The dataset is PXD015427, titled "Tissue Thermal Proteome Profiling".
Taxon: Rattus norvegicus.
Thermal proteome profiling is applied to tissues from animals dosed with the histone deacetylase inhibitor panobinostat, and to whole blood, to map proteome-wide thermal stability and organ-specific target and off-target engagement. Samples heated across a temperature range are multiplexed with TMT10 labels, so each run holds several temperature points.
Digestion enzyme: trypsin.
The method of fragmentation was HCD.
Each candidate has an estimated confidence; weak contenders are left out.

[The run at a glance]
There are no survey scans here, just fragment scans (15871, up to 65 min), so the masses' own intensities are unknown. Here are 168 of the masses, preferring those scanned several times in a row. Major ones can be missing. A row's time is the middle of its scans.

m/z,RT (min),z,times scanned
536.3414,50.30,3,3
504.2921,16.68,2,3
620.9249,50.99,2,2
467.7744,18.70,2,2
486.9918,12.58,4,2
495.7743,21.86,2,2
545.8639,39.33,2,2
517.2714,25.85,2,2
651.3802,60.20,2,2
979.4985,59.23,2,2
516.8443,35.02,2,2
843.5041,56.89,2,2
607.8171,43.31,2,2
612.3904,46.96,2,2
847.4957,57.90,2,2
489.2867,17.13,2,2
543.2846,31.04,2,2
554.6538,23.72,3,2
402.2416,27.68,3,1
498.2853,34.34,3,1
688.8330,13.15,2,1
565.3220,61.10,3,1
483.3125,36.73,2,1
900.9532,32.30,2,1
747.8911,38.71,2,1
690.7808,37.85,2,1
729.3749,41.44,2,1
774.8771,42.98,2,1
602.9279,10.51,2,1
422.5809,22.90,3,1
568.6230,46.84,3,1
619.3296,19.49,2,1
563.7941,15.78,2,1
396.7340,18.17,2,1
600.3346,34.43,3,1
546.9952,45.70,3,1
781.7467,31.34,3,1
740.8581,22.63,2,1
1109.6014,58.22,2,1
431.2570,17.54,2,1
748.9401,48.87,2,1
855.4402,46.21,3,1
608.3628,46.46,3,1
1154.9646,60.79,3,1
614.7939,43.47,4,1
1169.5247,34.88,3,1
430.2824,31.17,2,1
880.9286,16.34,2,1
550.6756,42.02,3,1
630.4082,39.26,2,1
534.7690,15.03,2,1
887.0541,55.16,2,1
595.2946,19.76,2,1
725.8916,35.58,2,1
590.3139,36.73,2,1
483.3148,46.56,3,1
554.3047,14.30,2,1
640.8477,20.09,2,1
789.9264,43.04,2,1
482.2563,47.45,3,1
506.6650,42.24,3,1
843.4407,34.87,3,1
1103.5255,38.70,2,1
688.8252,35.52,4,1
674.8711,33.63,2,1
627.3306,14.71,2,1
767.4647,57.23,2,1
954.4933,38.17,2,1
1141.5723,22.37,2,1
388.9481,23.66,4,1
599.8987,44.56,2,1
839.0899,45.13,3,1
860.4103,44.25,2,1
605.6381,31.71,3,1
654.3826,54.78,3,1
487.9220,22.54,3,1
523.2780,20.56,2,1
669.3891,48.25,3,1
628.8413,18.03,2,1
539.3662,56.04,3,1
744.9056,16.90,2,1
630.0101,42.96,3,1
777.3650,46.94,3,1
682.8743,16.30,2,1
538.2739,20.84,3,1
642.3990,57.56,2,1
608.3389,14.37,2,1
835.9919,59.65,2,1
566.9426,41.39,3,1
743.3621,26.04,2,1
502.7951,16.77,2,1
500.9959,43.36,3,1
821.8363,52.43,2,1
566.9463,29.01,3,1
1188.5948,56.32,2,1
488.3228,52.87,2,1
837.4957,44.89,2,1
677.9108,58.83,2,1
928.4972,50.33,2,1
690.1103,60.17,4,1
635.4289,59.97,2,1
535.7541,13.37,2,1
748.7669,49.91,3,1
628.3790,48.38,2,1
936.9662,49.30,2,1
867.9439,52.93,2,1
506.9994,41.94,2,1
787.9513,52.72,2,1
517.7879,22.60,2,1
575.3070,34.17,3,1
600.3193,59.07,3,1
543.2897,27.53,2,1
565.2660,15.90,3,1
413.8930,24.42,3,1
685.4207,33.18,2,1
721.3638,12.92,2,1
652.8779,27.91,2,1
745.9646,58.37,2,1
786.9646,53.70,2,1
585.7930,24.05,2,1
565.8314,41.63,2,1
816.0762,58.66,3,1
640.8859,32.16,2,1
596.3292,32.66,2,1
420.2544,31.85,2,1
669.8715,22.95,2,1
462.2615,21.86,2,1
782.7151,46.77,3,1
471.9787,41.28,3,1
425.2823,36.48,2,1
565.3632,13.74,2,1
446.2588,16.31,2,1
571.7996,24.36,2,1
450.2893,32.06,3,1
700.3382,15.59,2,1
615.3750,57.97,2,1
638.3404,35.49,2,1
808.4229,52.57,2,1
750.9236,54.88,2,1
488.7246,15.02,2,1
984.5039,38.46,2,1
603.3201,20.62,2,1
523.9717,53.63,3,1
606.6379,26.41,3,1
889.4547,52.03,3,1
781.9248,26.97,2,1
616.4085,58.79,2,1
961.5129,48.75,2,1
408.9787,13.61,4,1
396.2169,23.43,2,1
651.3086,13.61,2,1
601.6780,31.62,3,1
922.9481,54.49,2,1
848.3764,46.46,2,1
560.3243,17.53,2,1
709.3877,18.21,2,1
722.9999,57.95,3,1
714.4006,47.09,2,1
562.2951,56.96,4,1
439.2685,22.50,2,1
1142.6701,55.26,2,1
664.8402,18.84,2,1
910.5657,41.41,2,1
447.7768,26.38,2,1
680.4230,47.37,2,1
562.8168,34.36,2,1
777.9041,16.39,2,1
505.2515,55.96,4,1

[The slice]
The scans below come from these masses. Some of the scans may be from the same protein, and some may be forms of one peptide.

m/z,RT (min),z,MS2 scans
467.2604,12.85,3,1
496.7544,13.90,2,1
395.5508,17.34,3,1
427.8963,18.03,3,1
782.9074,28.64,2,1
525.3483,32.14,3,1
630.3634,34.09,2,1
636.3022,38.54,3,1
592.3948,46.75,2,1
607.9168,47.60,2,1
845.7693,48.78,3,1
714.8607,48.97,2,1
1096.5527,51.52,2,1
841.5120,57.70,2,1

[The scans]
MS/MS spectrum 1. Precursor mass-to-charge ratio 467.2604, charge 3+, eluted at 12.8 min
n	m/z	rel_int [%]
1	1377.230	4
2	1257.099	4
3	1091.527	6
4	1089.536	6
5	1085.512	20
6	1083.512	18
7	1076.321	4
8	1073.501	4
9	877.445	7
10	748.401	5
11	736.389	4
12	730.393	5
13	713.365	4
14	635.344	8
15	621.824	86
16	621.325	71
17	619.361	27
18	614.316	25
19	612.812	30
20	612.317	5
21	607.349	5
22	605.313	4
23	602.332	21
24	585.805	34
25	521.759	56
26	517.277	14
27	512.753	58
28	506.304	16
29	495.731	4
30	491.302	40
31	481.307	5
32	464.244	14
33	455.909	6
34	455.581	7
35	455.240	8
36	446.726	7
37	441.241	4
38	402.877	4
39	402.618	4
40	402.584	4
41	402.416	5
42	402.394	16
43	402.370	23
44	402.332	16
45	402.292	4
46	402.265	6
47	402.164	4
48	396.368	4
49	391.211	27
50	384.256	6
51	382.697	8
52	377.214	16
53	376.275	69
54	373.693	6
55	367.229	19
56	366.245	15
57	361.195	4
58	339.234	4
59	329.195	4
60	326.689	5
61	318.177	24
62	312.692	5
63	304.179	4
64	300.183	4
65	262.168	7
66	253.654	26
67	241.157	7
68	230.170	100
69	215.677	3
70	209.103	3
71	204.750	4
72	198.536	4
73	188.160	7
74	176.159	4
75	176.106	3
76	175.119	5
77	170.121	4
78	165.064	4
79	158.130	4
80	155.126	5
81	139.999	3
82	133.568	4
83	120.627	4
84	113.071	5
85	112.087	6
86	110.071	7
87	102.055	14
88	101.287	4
Interpreted peaks: 230.170 -> whole tag, 376.275 -> y1, 512.753 -> b6(2+), 491.302 -> y2, 619.361 -> y3, 391.211 -> b4(2+), 253.654 -> b2-NH3(2+), 318.177 -> b3-NH3(2+), 602.332 -> y3-NH3, 367.229 -> b1, 506.304 -> b2-NH3, 517.277 -> y6(2+), 102.055 -> E immonium, 635.344 -> b3-NH3, 455.240 -> b5(2+), 382.697 -> b4-NH3(2+), 877.445 -> y5, 110.071 -> H immonium, 446.726 -> b5-NH3(2+), 262.168 -> b2(2+), 112.087 -> R-NH3 immonium, 730.393 -> y4-H2O, 748.401 -> y4, 326.689 -> b3(2+), 339.234 -> a1
First choice: [+229.1629]-HREEQDK[+229.1629]
Match probability: 99%

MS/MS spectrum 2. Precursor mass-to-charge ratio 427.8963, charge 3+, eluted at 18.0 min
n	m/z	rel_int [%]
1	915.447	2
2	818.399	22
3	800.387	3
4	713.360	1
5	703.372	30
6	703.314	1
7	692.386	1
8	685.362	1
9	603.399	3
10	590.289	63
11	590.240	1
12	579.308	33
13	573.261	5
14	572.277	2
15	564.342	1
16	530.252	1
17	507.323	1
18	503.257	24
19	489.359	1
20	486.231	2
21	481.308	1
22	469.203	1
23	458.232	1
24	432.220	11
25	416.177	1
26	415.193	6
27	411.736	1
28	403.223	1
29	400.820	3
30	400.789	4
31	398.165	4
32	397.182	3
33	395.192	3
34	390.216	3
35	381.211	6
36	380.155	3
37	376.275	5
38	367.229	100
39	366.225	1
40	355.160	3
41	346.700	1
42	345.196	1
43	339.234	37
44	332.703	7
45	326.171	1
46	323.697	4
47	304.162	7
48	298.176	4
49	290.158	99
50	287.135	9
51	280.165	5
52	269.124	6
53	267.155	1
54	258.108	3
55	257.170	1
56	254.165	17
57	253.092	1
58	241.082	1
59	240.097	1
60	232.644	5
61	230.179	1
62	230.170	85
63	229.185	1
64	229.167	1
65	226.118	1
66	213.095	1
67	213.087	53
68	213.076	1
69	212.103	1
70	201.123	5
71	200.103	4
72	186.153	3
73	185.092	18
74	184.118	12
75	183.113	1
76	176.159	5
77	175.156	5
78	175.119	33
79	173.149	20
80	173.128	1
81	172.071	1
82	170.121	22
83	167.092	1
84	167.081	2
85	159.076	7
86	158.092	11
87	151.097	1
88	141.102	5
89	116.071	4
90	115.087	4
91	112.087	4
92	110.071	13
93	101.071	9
Interpreted peaks: 367.229 -> b1, 290.158 -> b3(2+), 230.170 -> whole tag, 590.289 -> y5, 213.087 -> int. PD, 339.234 -> a1, 175.119 -> y1, 579.308 -> b3, 703.372 -> y6, 503.257 -> y4, 818.399 -> y7, 185.092 -> int. PD-CO, 110.071 -> H immonium, 184.118 -> b1(2+), 158.092 -> y1-NH3, 432.220 -> y3, 287.135 -> y2-NH3, 101.071 -> Q immonium, 159.076 -> int. SA, 304.162 -> y2, 415.193 -> y3-NH3, 381.211 -> b5-H2O(2+), 573.261 -> y5-NH3, 201.123 -> int. IS, 232.644 -> b2(2+), 112.087 -> R-NH3 immonium, 200.103 -> int. AQ, 258.108 -> int. QE, 800.387 -> y7-H2O, 390.216 -> b5(2+), 572.277 -> y5-H2O, 486.231 -> y4-NH3, 915.447 -> y8, 346.700 -> b4(2+), 173.128 -> int. IS-CO, 685.362 -> y6-H2O, 326.171 -> int. PDI, 416.177 -> int. SAQE, 458.232 -> y8(2+), 240.097 -> int. QE-H2O, 692.386 -> b4, 183.113 -> int. IS-H2O
First choice: [+229.1629]-HPDISAQER
Match probability: 99%

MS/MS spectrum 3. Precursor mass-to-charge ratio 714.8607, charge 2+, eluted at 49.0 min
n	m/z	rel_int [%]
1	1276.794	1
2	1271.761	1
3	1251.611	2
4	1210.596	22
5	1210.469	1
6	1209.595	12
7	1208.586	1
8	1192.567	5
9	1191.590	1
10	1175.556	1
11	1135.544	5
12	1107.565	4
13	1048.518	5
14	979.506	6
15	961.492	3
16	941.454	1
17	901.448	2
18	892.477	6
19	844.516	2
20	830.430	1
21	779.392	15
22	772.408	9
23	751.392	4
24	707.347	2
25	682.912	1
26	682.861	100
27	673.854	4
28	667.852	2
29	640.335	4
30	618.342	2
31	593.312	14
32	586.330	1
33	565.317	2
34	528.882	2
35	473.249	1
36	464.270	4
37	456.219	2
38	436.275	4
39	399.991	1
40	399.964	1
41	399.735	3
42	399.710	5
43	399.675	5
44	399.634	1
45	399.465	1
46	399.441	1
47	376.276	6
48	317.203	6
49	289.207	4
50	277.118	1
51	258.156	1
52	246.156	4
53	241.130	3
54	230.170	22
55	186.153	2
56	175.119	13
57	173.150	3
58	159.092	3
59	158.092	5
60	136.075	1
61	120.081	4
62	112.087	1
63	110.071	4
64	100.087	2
Interpreted peaks: 682.861 -> parent-CH4SO(2+), 230.170 -> whole tag, 779.392 -> b4, 593.312 -> b3, 175.119 -> y1, 772.408 -> y6-CH4SO, 892.477 -> b5, 979.506 -> b6, 317.203 -> b1, 158.092 -> y1-NH3, 1048.518 -> y8-CH4SO, 464.270 -> b2, 289.207 -> a1, 436.275 -> a2, 120.081 -> F immonium, 751.392 -> a4, 1107.565 -> b7, 159.092 -> W immonium, 961.492 -> b6-H2O, 901.448 -> y7-CH4SO, 565.317 -> a3, 112.087 -> R-NH3 immonium, 473.249 -> y4-CH4SO, 586.330 -> y5-CH4SO, 258.156 -> y2-CH4SO
First choice: [+229.1629]-SFEWLSQM[+15.9949]R
Match probability: 99%

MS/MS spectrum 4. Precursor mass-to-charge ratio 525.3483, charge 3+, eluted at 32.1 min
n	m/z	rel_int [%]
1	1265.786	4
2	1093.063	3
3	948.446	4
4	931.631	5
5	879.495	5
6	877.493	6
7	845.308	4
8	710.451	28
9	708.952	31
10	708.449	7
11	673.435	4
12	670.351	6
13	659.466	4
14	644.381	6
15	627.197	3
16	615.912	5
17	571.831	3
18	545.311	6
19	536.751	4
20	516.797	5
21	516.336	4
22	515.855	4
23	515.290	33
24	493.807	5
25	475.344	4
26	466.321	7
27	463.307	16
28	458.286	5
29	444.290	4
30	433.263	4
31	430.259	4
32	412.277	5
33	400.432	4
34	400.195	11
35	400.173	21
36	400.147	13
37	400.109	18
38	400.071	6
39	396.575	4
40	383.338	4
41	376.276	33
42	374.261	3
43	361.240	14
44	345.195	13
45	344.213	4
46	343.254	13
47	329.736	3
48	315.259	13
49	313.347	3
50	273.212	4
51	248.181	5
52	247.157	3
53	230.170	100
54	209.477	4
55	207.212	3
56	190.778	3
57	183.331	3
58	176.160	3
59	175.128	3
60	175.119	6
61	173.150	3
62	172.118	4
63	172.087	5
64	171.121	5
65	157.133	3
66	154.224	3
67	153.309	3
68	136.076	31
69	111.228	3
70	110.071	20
Interpreted peaks: -
First choice: unknown

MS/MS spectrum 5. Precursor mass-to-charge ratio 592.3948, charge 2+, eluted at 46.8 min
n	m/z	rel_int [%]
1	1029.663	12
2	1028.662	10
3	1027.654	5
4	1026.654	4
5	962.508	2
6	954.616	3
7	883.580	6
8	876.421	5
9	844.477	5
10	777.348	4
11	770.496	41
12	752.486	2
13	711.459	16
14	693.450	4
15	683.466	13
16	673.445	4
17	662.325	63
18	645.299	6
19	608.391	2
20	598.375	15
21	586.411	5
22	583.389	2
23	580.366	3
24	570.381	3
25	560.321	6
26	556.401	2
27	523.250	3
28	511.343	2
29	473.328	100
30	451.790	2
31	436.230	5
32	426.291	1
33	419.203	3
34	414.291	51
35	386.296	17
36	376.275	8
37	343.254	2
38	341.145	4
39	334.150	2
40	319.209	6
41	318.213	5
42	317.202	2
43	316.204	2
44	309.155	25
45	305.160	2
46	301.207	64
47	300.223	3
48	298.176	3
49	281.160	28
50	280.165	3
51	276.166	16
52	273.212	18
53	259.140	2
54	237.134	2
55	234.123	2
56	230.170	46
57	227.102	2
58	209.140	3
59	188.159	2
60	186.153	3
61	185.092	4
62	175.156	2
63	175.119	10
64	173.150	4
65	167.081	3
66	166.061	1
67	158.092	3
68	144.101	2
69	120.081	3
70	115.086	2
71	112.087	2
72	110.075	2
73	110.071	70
Interpreted peaks: 473.328 -> y2, 301.207 -> b1, 414.291 -> b2, 230.170 -> whole tag, 770.496 -> y5, 273.212 -> a1, 386.296 -> a2, 711.459 -> b5, 598.375 -> b4, 683.466 -> a5, 376.275 -> y1, 883.580 -> y6, 586.411 -> y3, 185.092 -> int. PS, 673.445 -> y4, 693.450 -> b5-H2O, 298.176 -> int. LPS, 167.081 -> int. PS-H2O, 580.366 -> b4-H2O, 280.165 -> int. LPS-H2O, 570.381 -> a4, 583.389 -> parent-H2O(2+), 511.343 -> b3, 752.486 -> y5-H2O
First choice: [+229.1629]-ALPSIPK[+229.1629]
Match probability: 99%

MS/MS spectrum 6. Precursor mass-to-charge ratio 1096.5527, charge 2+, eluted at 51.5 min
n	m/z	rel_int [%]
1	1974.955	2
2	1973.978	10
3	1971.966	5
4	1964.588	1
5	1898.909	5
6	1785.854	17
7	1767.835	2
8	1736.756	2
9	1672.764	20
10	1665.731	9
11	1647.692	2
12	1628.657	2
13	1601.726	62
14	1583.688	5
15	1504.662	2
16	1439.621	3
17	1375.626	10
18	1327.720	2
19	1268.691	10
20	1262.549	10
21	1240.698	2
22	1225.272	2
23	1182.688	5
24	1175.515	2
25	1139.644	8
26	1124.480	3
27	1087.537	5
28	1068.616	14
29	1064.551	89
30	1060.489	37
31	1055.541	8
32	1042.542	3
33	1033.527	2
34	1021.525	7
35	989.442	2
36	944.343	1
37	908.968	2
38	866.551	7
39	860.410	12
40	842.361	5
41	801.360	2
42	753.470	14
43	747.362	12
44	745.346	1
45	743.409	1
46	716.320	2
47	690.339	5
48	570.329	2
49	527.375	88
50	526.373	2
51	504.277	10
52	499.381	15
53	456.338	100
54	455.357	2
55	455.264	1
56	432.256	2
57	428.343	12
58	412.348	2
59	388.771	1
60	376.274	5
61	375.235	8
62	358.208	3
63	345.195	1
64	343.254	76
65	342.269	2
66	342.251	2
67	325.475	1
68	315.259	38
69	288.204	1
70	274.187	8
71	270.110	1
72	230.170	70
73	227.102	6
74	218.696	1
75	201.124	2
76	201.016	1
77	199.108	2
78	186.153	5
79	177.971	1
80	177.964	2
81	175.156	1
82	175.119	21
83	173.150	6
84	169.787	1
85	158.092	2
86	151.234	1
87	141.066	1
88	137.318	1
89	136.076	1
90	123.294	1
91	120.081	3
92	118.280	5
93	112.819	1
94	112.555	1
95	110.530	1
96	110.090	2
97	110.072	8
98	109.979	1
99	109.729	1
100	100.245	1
Interpreted peaks: 456.338 -> b2, 1064.551 -> parent-CH4SO(2+), 527.375 -> b3, 343.254 -> b1, 230.170 -> whole tag, 1601.726 -> y15-CH4SO, 315.259 -> a1, 1060.489 -> y10-CH4SO, 175.119 -> y1, 1672.764 -> y16-CH4SO, 1785.854 -> y17-CH4SO, 499.381 -> a3, 753.470 -> b5, 1068.616 -> b8, 428.343 -> a2, 860.410 -> y8-CH4SO, 504.277 -> y4, 1268.691 -> b10, 1375.626 -> y13-CH4SO, 1262.549 -> y12-CH4SO, 1665.731 -> y15, 375.235 -> y3, 274.187 -> y2, 1139.644 -> b9, 866.551 -> b6, 227.102 -> int. PE, 1087.537 -> parent-H2O(2+), 690.339 -> y6, 1124.480 -> y10, 1439.621 -> y13, 358.208 -> y3-NH3, 201.124 -> int. LS, 199.108 -> int. PE-CO, 158.092 -> y1-NH3, 1175.515 -> y11-CH4SO, 1736.756 -> y16, 1240.698 -> a10
First choice: [+229.1629]-LLAPELSDAESM[+15.9949]GEETVR
Match probability: 99%

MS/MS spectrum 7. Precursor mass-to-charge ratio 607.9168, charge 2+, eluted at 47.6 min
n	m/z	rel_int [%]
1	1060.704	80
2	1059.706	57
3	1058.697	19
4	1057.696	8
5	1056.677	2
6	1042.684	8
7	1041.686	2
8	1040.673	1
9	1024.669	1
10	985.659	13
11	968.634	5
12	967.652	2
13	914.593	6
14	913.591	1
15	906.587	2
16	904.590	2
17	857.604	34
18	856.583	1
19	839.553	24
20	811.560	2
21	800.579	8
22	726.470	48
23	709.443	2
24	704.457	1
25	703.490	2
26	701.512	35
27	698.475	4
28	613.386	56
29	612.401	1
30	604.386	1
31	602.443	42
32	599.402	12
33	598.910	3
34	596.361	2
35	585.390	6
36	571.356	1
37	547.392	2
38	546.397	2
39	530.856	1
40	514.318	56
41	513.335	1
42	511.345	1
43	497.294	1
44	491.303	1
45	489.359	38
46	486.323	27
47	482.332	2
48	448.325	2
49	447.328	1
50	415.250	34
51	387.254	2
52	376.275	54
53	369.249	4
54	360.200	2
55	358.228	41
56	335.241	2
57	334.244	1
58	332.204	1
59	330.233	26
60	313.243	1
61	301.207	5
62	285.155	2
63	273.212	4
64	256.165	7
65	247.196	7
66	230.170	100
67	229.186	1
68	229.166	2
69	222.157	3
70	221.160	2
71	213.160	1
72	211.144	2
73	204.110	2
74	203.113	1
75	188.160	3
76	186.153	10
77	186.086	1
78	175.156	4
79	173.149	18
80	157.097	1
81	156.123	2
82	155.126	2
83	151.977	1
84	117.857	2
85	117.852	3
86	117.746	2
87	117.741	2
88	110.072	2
Interpreted peaks: 230.170 -> whole tag, 514.318 -> b3, 613.386 -> b4, 376.275 -> y1, 726.470 -> b5, 602.443 -> y3, 358.228 -> b1, 489.359 -> y2, 701.512 -> y4, 857.604 -> y6, 415.250 -> b2, 486.323 -> a3, 330.233 -> a1, 839.553 -> b6, 599.402 -> parent-NH3(2+), 800.579 -> y5, 256.165 -> int. GVV, 585.390 -> a4, 698.475 -> a5, 369.249 -> int. GVVL, 598.910 -> parent-H2O(2+), 811.560 -> a6, 596.361 -> b4-NH3, 387.254 -> a2, 709.443 -> b5-NH3, 157.097 -> int. GV, 213.160 -> int. VL, 497.294 -> b3-NH3
First choice: [+229.1629]-QGVVLLK[+229.1629]
Match probability: 99%

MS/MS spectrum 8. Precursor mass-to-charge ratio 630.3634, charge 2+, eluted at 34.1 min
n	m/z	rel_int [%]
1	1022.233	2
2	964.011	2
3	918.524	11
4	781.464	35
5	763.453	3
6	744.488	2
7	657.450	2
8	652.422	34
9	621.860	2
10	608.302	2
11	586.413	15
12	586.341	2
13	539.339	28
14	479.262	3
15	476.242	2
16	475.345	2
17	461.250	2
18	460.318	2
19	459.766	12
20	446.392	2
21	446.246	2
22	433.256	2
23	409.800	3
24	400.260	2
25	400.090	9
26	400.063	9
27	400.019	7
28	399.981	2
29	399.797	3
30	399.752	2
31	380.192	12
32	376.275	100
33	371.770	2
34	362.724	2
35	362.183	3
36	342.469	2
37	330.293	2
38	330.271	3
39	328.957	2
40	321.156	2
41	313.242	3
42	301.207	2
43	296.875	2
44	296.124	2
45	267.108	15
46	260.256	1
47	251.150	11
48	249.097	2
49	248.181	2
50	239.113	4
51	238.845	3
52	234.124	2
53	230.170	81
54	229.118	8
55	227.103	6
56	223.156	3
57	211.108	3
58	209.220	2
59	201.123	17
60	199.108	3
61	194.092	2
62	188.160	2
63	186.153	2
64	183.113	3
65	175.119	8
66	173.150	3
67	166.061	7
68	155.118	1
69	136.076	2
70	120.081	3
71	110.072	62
Interpreted peaks: 376.275 -> y1, 230.170 -> whole tag, 110.072 -> H immonium, 781.464 -> y4, 652.422 -> y3, 539.339 -> y2, 201.123 -> a2, 267.108 -> int. HE, 459.766 -> y5(2+), 380.192 -> int. LHE, 251.150 -> int. LH, 918.524 -> y5, 229.118 -> b2, 239.113 -> int. HE-CO, 223.156 -> int. LH-CO, 763.453 -> y4-H2O, 362.183 -> int. LHE-H2O, 211.108 -> b2-H2O, 479.262 -> b4, 249.097 -> int. HE-H2O, 461.250 -> b4-H2O, 608.302 -> b5, 136.076 -> Y immonium
First choice: EVLHELYK[+229.1629]
Match probability: 99%

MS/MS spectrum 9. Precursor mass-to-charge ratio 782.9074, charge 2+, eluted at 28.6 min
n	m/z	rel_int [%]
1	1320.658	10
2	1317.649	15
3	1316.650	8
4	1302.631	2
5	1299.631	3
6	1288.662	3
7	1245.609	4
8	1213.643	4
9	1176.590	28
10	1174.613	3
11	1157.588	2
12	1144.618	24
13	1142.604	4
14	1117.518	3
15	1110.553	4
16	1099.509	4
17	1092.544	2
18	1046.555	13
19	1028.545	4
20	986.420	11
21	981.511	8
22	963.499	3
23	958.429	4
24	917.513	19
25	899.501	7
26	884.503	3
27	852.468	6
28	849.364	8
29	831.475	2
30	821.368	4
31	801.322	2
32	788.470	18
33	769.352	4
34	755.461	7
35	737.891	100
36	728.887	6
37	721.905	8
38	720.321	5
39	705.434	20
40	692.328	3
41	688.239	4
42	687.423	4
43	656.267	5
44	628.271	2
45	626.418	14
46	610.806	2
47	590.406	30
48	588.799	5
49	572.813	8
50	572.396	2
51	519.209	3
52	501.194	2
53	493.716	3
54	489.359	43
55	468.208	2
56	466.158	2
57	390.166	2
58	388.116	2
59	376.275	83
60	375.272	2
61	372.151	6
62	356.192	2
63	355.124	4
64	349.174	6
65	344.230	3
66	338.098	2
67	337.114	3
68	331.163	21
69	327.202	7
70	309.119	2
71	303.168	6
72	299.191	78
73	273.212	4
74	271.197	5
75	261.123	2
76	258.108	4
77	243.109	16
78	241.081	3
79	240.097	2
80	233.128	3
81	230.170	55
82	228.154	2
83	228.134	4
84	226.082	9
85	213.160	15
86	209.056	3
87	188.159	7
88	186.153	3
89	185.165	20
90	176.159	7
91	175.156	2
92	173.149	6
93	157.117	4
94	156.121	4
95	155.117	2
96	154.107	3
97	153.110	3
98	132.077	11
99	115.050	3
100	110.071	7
Interpreted peaks: 376.275 -> y1, 230.170 -> whole tag, 489.359 -> y2, 590.406 -> y3, 705.434 -> y4, 185.165 -> a2, 917.513 -> y6-CH4SO, 788.470 -> y5-CH4SO, 213.160 -> b2, 1046.555 -> y7-CH4SO, 981.511 -> y6, 327.202 -> b3, 372.151 -> int. NQE, 852.468 -> y5, 1110.553 -> y7, 687.423 -> y4-H2O, 1174.613 -> y8-CH4SO, 1288.662 -> y9-CH4SO, 963.499 -> y6-H2O, 501.194 -> int. NQEE, 572.396 -> y3-H2O, 610.806 -> y8-H2O(2+), 1092.544 -> y7-H2O, 356.192 -> int. LNQ
First choice: VLNQEEM[+15.9949]DTIK[+229.1629]
Match probability: 99%

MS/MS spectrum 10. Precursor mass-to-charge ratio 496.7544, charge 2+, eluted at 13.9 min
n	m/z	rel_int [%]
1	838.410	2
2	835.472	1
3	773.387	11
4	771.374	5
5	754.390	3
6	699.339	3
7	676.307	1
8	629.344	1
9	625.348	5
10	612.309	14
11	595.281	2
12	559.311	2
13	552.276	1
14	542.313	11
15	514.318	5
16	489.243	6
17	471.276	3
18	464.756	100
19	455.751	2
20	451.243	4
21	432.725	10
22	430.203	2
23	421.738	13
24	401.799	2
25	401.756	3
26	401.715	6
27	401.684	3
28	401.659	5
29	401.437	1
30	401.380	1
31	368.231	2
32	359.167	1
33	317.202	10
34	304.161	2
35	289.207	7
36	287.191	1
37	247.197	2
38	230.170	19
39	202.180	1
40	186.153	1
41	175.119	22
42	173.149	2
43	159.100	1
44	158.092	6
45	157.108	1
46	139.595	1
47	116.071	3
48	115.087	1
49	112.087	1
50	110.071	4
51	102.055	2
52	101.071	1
Interpreted peaks: 464.756 -> parent-CH4SO(2+), 175.119 -> y1, 230.170 -> whole tag, 612.309 -> y6-CH4SO, 542.313 -> b4, 317.202 -> b1, 289.207 -> a1, 158.092 -> y1-NH3, 625.348 -> b5-CH4SO, 514.318 -> a4, 754.390 -> b6-CH4SO, 471.276 -> b3, 102.055 -> E immonium, 304.161 -> y2, 112.087 -> R-NH3 immonium, 676.307 -> y6, 157.108 -> y1-H2O
First choice: [+229.1629]-SPGAM[+15.9949]ER
Match probability: 98%

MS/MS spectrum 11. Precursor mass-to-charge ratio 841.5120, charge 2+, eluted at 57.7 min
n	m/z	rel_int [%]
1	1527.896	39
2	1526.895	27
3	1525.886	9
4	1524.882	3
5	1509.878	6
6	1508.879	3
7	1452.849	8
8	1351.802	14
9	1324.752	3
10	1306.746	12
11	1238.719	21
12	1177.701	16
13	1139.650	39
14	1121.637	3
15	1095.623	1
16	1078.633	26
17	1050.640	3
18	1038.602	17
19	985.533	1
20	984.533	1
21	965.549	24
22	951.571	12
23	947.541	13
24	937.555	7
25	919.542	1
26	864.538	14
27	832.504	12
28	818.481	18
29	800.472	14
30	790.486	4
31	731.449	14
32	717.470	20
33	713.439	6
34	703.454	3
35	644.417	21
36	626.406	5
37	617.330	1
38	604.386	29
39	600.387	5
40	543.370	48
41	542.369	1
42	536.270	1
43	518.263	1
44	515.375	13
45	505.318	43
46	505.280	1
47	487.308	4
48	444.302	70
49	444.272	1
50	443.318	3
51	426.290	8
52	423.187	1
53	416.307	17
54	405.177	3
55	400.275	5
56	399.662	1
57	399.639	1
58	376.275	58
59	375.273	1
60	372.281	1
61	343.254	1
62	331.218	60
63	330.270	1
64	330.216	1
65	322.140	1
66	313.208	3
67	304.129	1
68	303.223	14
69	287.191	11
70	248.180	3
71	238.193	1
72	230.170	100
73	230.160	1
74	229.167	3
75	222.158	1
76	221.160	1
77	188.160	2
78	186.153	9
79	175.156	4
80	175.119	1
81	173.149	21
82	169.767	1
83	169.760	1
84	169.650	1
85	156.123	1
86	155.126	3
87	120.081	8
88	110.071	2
Interpreted peaks: 230.170 -> whole tag, 444.302 -> b2, 331.218 -> b1, 376.275 -> y1, 543.370 -> b3, 505.318 -> y2, 1139.650 -> y8, 604.386 -> y3, 1078.633 -> b8, 965.549 -> b7, 644.417 -> b4, 1238.719 -> y9, 717.470 -> y4, 818.481 -> b6, 1038.602 -> y7, 416.307 -> a2, 1177.701 -> b9, 1351.802 -> y10, 731.449 -> b5, 303.223 -> a1, 800.472 -> b6-H2O, 864.538 -> y5, 947.541 -> b7-H2O, 515.375 -> a3, 951.571 -> y6, 832.504 -> parent-H2O(2+), 1306.746 -> b10, 426.290 -> b2-H2O, 120.081 -> F immonium, 937.555 -> a7, 713.439 -> b5-H2O, 626.406 -> b4-H2O, 487.308 -> y2-H2O, 790.486 -> a6, 1121.637 -> y8-H2O, 703.454 -> a5, 1050.640 -> a8, 322.140 -> int. SSF, 423.187 -> int. TSSF, 304.129 -> int. SSF-H2O
First choice: [+229.1629]-TLVTSSFLVEK[+229.1629]
Match probability: 99%

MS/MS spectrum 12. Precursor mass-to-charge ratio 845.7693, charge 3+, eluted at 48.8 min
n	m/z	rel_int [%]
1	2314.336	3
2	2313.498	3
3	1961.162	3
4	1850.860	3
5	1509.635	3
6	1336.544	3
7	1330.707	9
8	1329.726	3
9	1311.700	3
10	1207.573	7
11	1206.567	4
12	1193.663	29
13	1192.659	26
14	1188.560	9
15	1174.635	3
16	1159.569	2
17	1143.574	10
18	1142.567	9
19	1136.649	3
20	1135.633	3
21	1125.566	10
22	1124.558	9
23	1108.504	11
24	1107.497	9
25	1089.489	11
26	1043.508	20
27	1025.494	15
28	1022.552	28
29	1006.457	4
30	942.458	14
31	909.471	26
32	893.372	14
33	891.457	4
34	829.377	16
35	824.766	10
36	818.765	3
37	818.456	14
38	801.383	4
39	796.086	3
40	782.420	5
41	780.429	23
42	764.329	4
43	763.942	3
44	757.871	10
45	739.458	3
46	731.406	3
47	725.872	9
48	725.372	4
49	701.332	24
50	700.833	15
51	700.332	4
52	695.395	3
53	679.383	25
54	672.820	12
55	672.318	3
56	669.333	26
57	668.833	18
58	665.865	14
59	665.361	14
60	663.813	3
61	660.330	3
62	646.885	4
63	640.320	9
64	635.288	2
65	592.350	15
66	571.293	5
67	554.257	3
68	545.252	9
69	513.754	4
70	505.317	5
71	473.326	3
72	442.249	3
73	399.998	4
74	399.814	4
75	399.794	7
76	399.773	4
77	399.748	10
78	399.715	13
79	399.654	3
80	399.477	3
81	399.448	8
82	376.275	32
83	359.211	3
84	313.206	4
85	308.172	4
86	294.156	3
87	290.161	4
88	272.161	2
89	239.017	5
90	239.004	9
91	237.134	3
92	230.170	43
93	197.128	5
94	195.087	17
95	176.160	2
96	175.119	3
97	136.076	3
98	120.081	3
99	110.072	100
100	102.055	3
Interpreted peaks: 110.072 -> H immonium, 230.170 -> whole tag, 376.275 -> y1, 1193.663 -> y9 13C, 1022.552 -> y7, 909.471 -> y6, 1192.659 -> y9, 679.383 -> y4, 701.332 -> b10(2+) 13C, 780.429 -> y5, 1043.508 -> b7-CH4SO, 195.087 -> int. HG, 829.377 -> b5-CH4SO, 592.350 -> y3, 700.833 -> b10(2+), 942.458 -> b6-CH4SO, 665.865 -> y10(2+) 13C, 665.361 -> y10(2+), 893.372 -> b5, 1108.504 -> b7 13C, 1089.489 -> b7-H2O, 1143.574 -> b8-CH4SO 13C, 1188.560 -> b8-H2O, 1142.567 -> b8-CH4SO, 1107.497 -> b7, 505.317 -> y2, 571.293 -> b3-CH4SO, 764.329 -> b4, 891.457 -> y6-H2O, 700.332 -> b4-CH4SO, 1206.567 -> b8, 308.172 -> int. HGL, 1006.457 -> b6, 294.156 -> int. VHG, 1174.635 -> y9-H2O, 102.055 -> E immonium, 1135.633 -> y8, 442.249 -> b2-CH4SO, 237.134 -> int. VH, 672.318 -> b9(2+), 1311.700 -> y10-H2O, 1329.726 -> y10, 635.288 -> b3
First choice: [+229.1629]-M[+15.9949]EEEELTVHGLLETSSEK[+229.1629]
Match probability: 99%

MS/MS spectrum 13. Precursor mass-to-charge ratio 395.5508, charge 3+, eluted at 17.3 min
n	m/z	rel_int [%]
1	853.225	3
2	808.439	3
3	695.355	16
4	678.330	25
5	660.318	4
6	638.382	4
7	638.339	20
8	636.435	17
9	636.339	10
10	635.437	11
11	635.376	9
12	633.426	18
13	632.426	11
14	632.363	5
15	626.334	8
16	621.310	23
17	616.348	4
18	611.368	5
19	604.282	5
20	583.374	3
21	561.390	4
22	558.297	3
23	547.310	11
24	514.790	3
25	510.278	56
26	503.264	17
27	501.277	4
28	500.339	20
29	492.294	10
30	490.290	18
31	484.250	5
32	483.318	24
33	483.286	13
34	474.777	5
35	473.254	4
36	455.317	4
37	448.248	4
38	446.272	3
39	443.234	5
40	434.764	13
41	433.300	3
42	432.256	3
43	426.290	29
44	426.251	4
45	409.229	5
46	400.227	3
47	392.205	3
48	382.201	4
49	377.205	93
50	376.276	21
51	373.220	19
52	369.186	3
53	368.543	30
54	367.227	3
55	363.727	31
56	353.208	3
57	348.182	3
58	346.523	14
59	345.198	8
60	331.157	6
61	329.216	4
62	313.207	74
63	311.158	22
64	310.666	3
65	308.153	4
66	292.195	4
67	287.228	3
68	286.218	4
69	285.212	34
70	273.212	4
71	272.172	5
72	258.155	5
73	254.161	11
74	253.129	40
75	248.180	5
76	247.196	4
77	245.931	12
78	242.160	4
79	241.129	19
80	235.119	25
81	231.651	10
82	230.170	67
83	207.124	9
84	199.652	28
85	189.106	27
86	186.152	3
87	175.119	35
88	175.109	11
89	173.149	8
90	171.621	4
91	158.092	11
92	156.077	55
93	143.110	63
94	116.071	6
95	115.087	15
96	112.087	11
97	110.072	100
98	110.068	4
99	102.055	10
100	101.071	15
Interpreted peaks: 110.072 -> H immonium, 377.205 -> b1, 230.170 -> whole tag, 510.278 -> y4, 156.077 -> y1, 253.129 -> y2, 426.290 -> b2-CH4SO, 678.330 -> y6-NH3, 235.119 -> y2-H2O, 621.310 -> y5-NH3, 311.158 -> y5-NH3(2+), 638.339 -> y5, 490.290 -> b2, 695.355 -> y6, 101.071 -> Q immonium, 547.310 -> b3, 112.087 -> R-NH3 immonium, 409.229 -> y3, 611.368 -> b4-CH4SO, 443.234 -> int. GQTR, 348.182 -> y6(2+), 310.666 -> y5-H2O(2+), 808.439 -> y7, 392.205 -> y3-NH3
First choice: [+229.1629]-M[+15.9949]LGQTRPH
Match probability: 99%

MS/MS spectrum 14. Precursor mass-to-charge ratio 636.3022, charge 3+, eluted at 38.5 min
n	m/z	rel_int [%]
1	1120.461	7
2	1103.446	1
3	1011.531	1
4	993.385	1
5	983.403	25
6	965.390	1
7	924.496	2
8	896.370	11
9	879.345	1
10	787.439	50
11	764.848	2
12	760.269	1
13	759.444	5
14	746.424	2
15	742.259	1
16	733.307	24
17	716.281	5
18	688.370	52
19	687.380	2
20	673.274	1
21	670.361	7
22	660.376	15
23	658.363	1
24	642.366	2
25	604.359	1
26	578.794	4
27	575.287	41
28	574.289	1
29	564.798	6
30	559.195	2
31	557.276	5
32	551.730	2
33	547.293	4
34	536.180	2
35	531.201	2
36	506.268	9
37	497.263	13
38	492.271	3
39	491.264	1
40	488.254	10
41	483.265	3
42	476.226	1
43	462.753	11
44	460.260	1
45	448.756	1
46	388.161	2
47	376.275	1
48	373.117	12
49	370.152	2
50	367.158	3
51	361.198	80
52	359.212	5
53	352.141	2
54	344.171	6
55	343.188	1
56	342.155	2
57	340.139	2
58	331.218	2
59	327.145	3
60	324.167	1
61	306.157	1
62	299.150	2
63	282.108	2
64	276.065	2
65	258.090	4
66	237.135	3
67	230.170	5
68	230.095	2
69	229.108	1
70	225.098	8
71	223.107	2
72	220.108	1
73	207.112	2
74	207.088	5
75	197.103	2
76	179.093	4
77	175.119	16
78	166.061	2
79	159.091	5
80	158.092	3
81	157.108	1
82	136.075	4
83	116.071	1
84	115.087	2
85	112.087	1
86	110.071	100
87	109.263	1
Interpreted peaks: 110.071 -> H immonium, 361.198 -> y2, 688.370 -> b4, 787.439 -> b5, 575.287 -> b3, 983.403 -> y7, 733.307 -> y5, 175.119 -> y1, 660.376 -> a4, 497.263 -> b7-H2O(2+), 373.117 -> int. PC[+57.0215]D, 462.753 -> b6(2+), 896.370 -> y6, 488.254 -> b2, 506.268 -> b7(2+), 225.098 -> int. HS, 1120.461 -> y8, 670.361 -> b4-H2O, 344.171 -> y2-NH3, 759.444 -> a5, 557.276 -> b3-H2O, 159.091 -> W immonium, 716.281 -> y5-NH3, 207.088 -> int. HS-H2O, 359.212 -> b1, 230.170 -> whole tag, 547.293 -> a3, 258.090 -> int. PC[+57.0215], 578.794 -> b8-H2O(2+), 136.075 -> Y immonium, 237.135 -> int. VH, 158.092 -> y1-NH3, 367.158 -> y5(2+), 230.095 -> int. PC[+57.0215]-CO, 559.195 -> int. PC[+57.0215]DW, 536.180 -> int. YPC[+57.0215]D, 388.161 -> int. HSY, 370.152 -> int. HSY-H2O, 764.848 -> b11-H2O(2+), 551.730 -> y8-H2O(2+), 331.218 -> a1, 924.496 -> b6, 276.065 -> int. C[+57.0215]D, 197.103 -> int. HS-CO, 112.087 -> R-NH3 immonium, 324.167 -> int. VHS, 460.260 -> a2, 157.108 -> y1-H2O, 476.226 -> y3, 965.390 -> y7-H2O, 1011.531 -> b7, 306.157 -> int. VHS-H2O, 879.345 -> y6-NH3, 343.188 -> y2-H2O
First choice: [+229.1629]-EESIVHSYPC[+57.0215]DWR
Match probability: 99%

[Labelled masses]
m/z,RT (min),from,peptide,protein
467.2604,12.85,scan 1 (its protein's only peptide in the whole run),[+229.1629]-HREEQDK[+229.1629],Cdk11b (rests on one peptide)
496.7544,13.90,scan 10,[+229.1629]-SPGAM[+15.9949]ER,Ptk2
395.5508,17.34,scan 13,[+229.1629]-M[+15.9949]LGQTRPH,Ptk2
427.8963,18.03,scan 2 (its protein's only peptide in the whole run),[+229.1629]-HPDISAQER,Lss (rests on one peptide)
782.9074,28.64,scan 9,VLNQEEM[+15.9949]DTIK[+229.1629],Casp1
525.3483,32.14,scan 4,unknown,-
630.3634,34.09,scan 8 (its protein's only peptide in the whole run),EVLHELYK[+229.1629],Atp6v1c1 (rests on one peptide)
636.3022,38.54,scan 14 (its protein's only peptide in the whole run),[+229.1629]-EESIVHSYPC[+57.0215]DWR,Iars2 (rests on one peptide)
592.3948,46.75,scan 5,[+229.1629]-ALPSIPK[+229.1629],Ptk2
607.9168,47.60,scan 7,[+229.1629]-QGVVLLK[+229.1629],Casp1
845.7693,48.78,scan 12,[+229.1629]-M[+15.9949]EEEELTVHGLLETSSEK[+229.1629],Tacc1
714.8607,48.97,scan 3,[+229.1629]-SFEWLSQM[+15.9949]R,Dync1h1
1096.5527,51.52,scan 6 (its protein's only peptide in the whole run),[+229.1629]-LLAPELSDAESM[+15.9949]GEETVR,Pih1d1 (rests on one peptide)
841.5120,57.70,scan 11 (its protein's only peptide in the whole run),[+229.1629]-TLVTSSFLVEK[+229.1629],Stat6 (rests on one peptide)

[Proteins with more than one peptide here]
- Scans 5, 10 and 13: 3 peptides of Focal adhesion kinase 1 (Ptk2, O35346). These scans cover residues 29-35, 369-375 and 1048-1055 of its 1055 residues.
- Scans 7 and 9: 2 peptides of Caspase-1 (Casp1, P43527). These scans cover residues 34-44 and 289-295 of its 402 residues.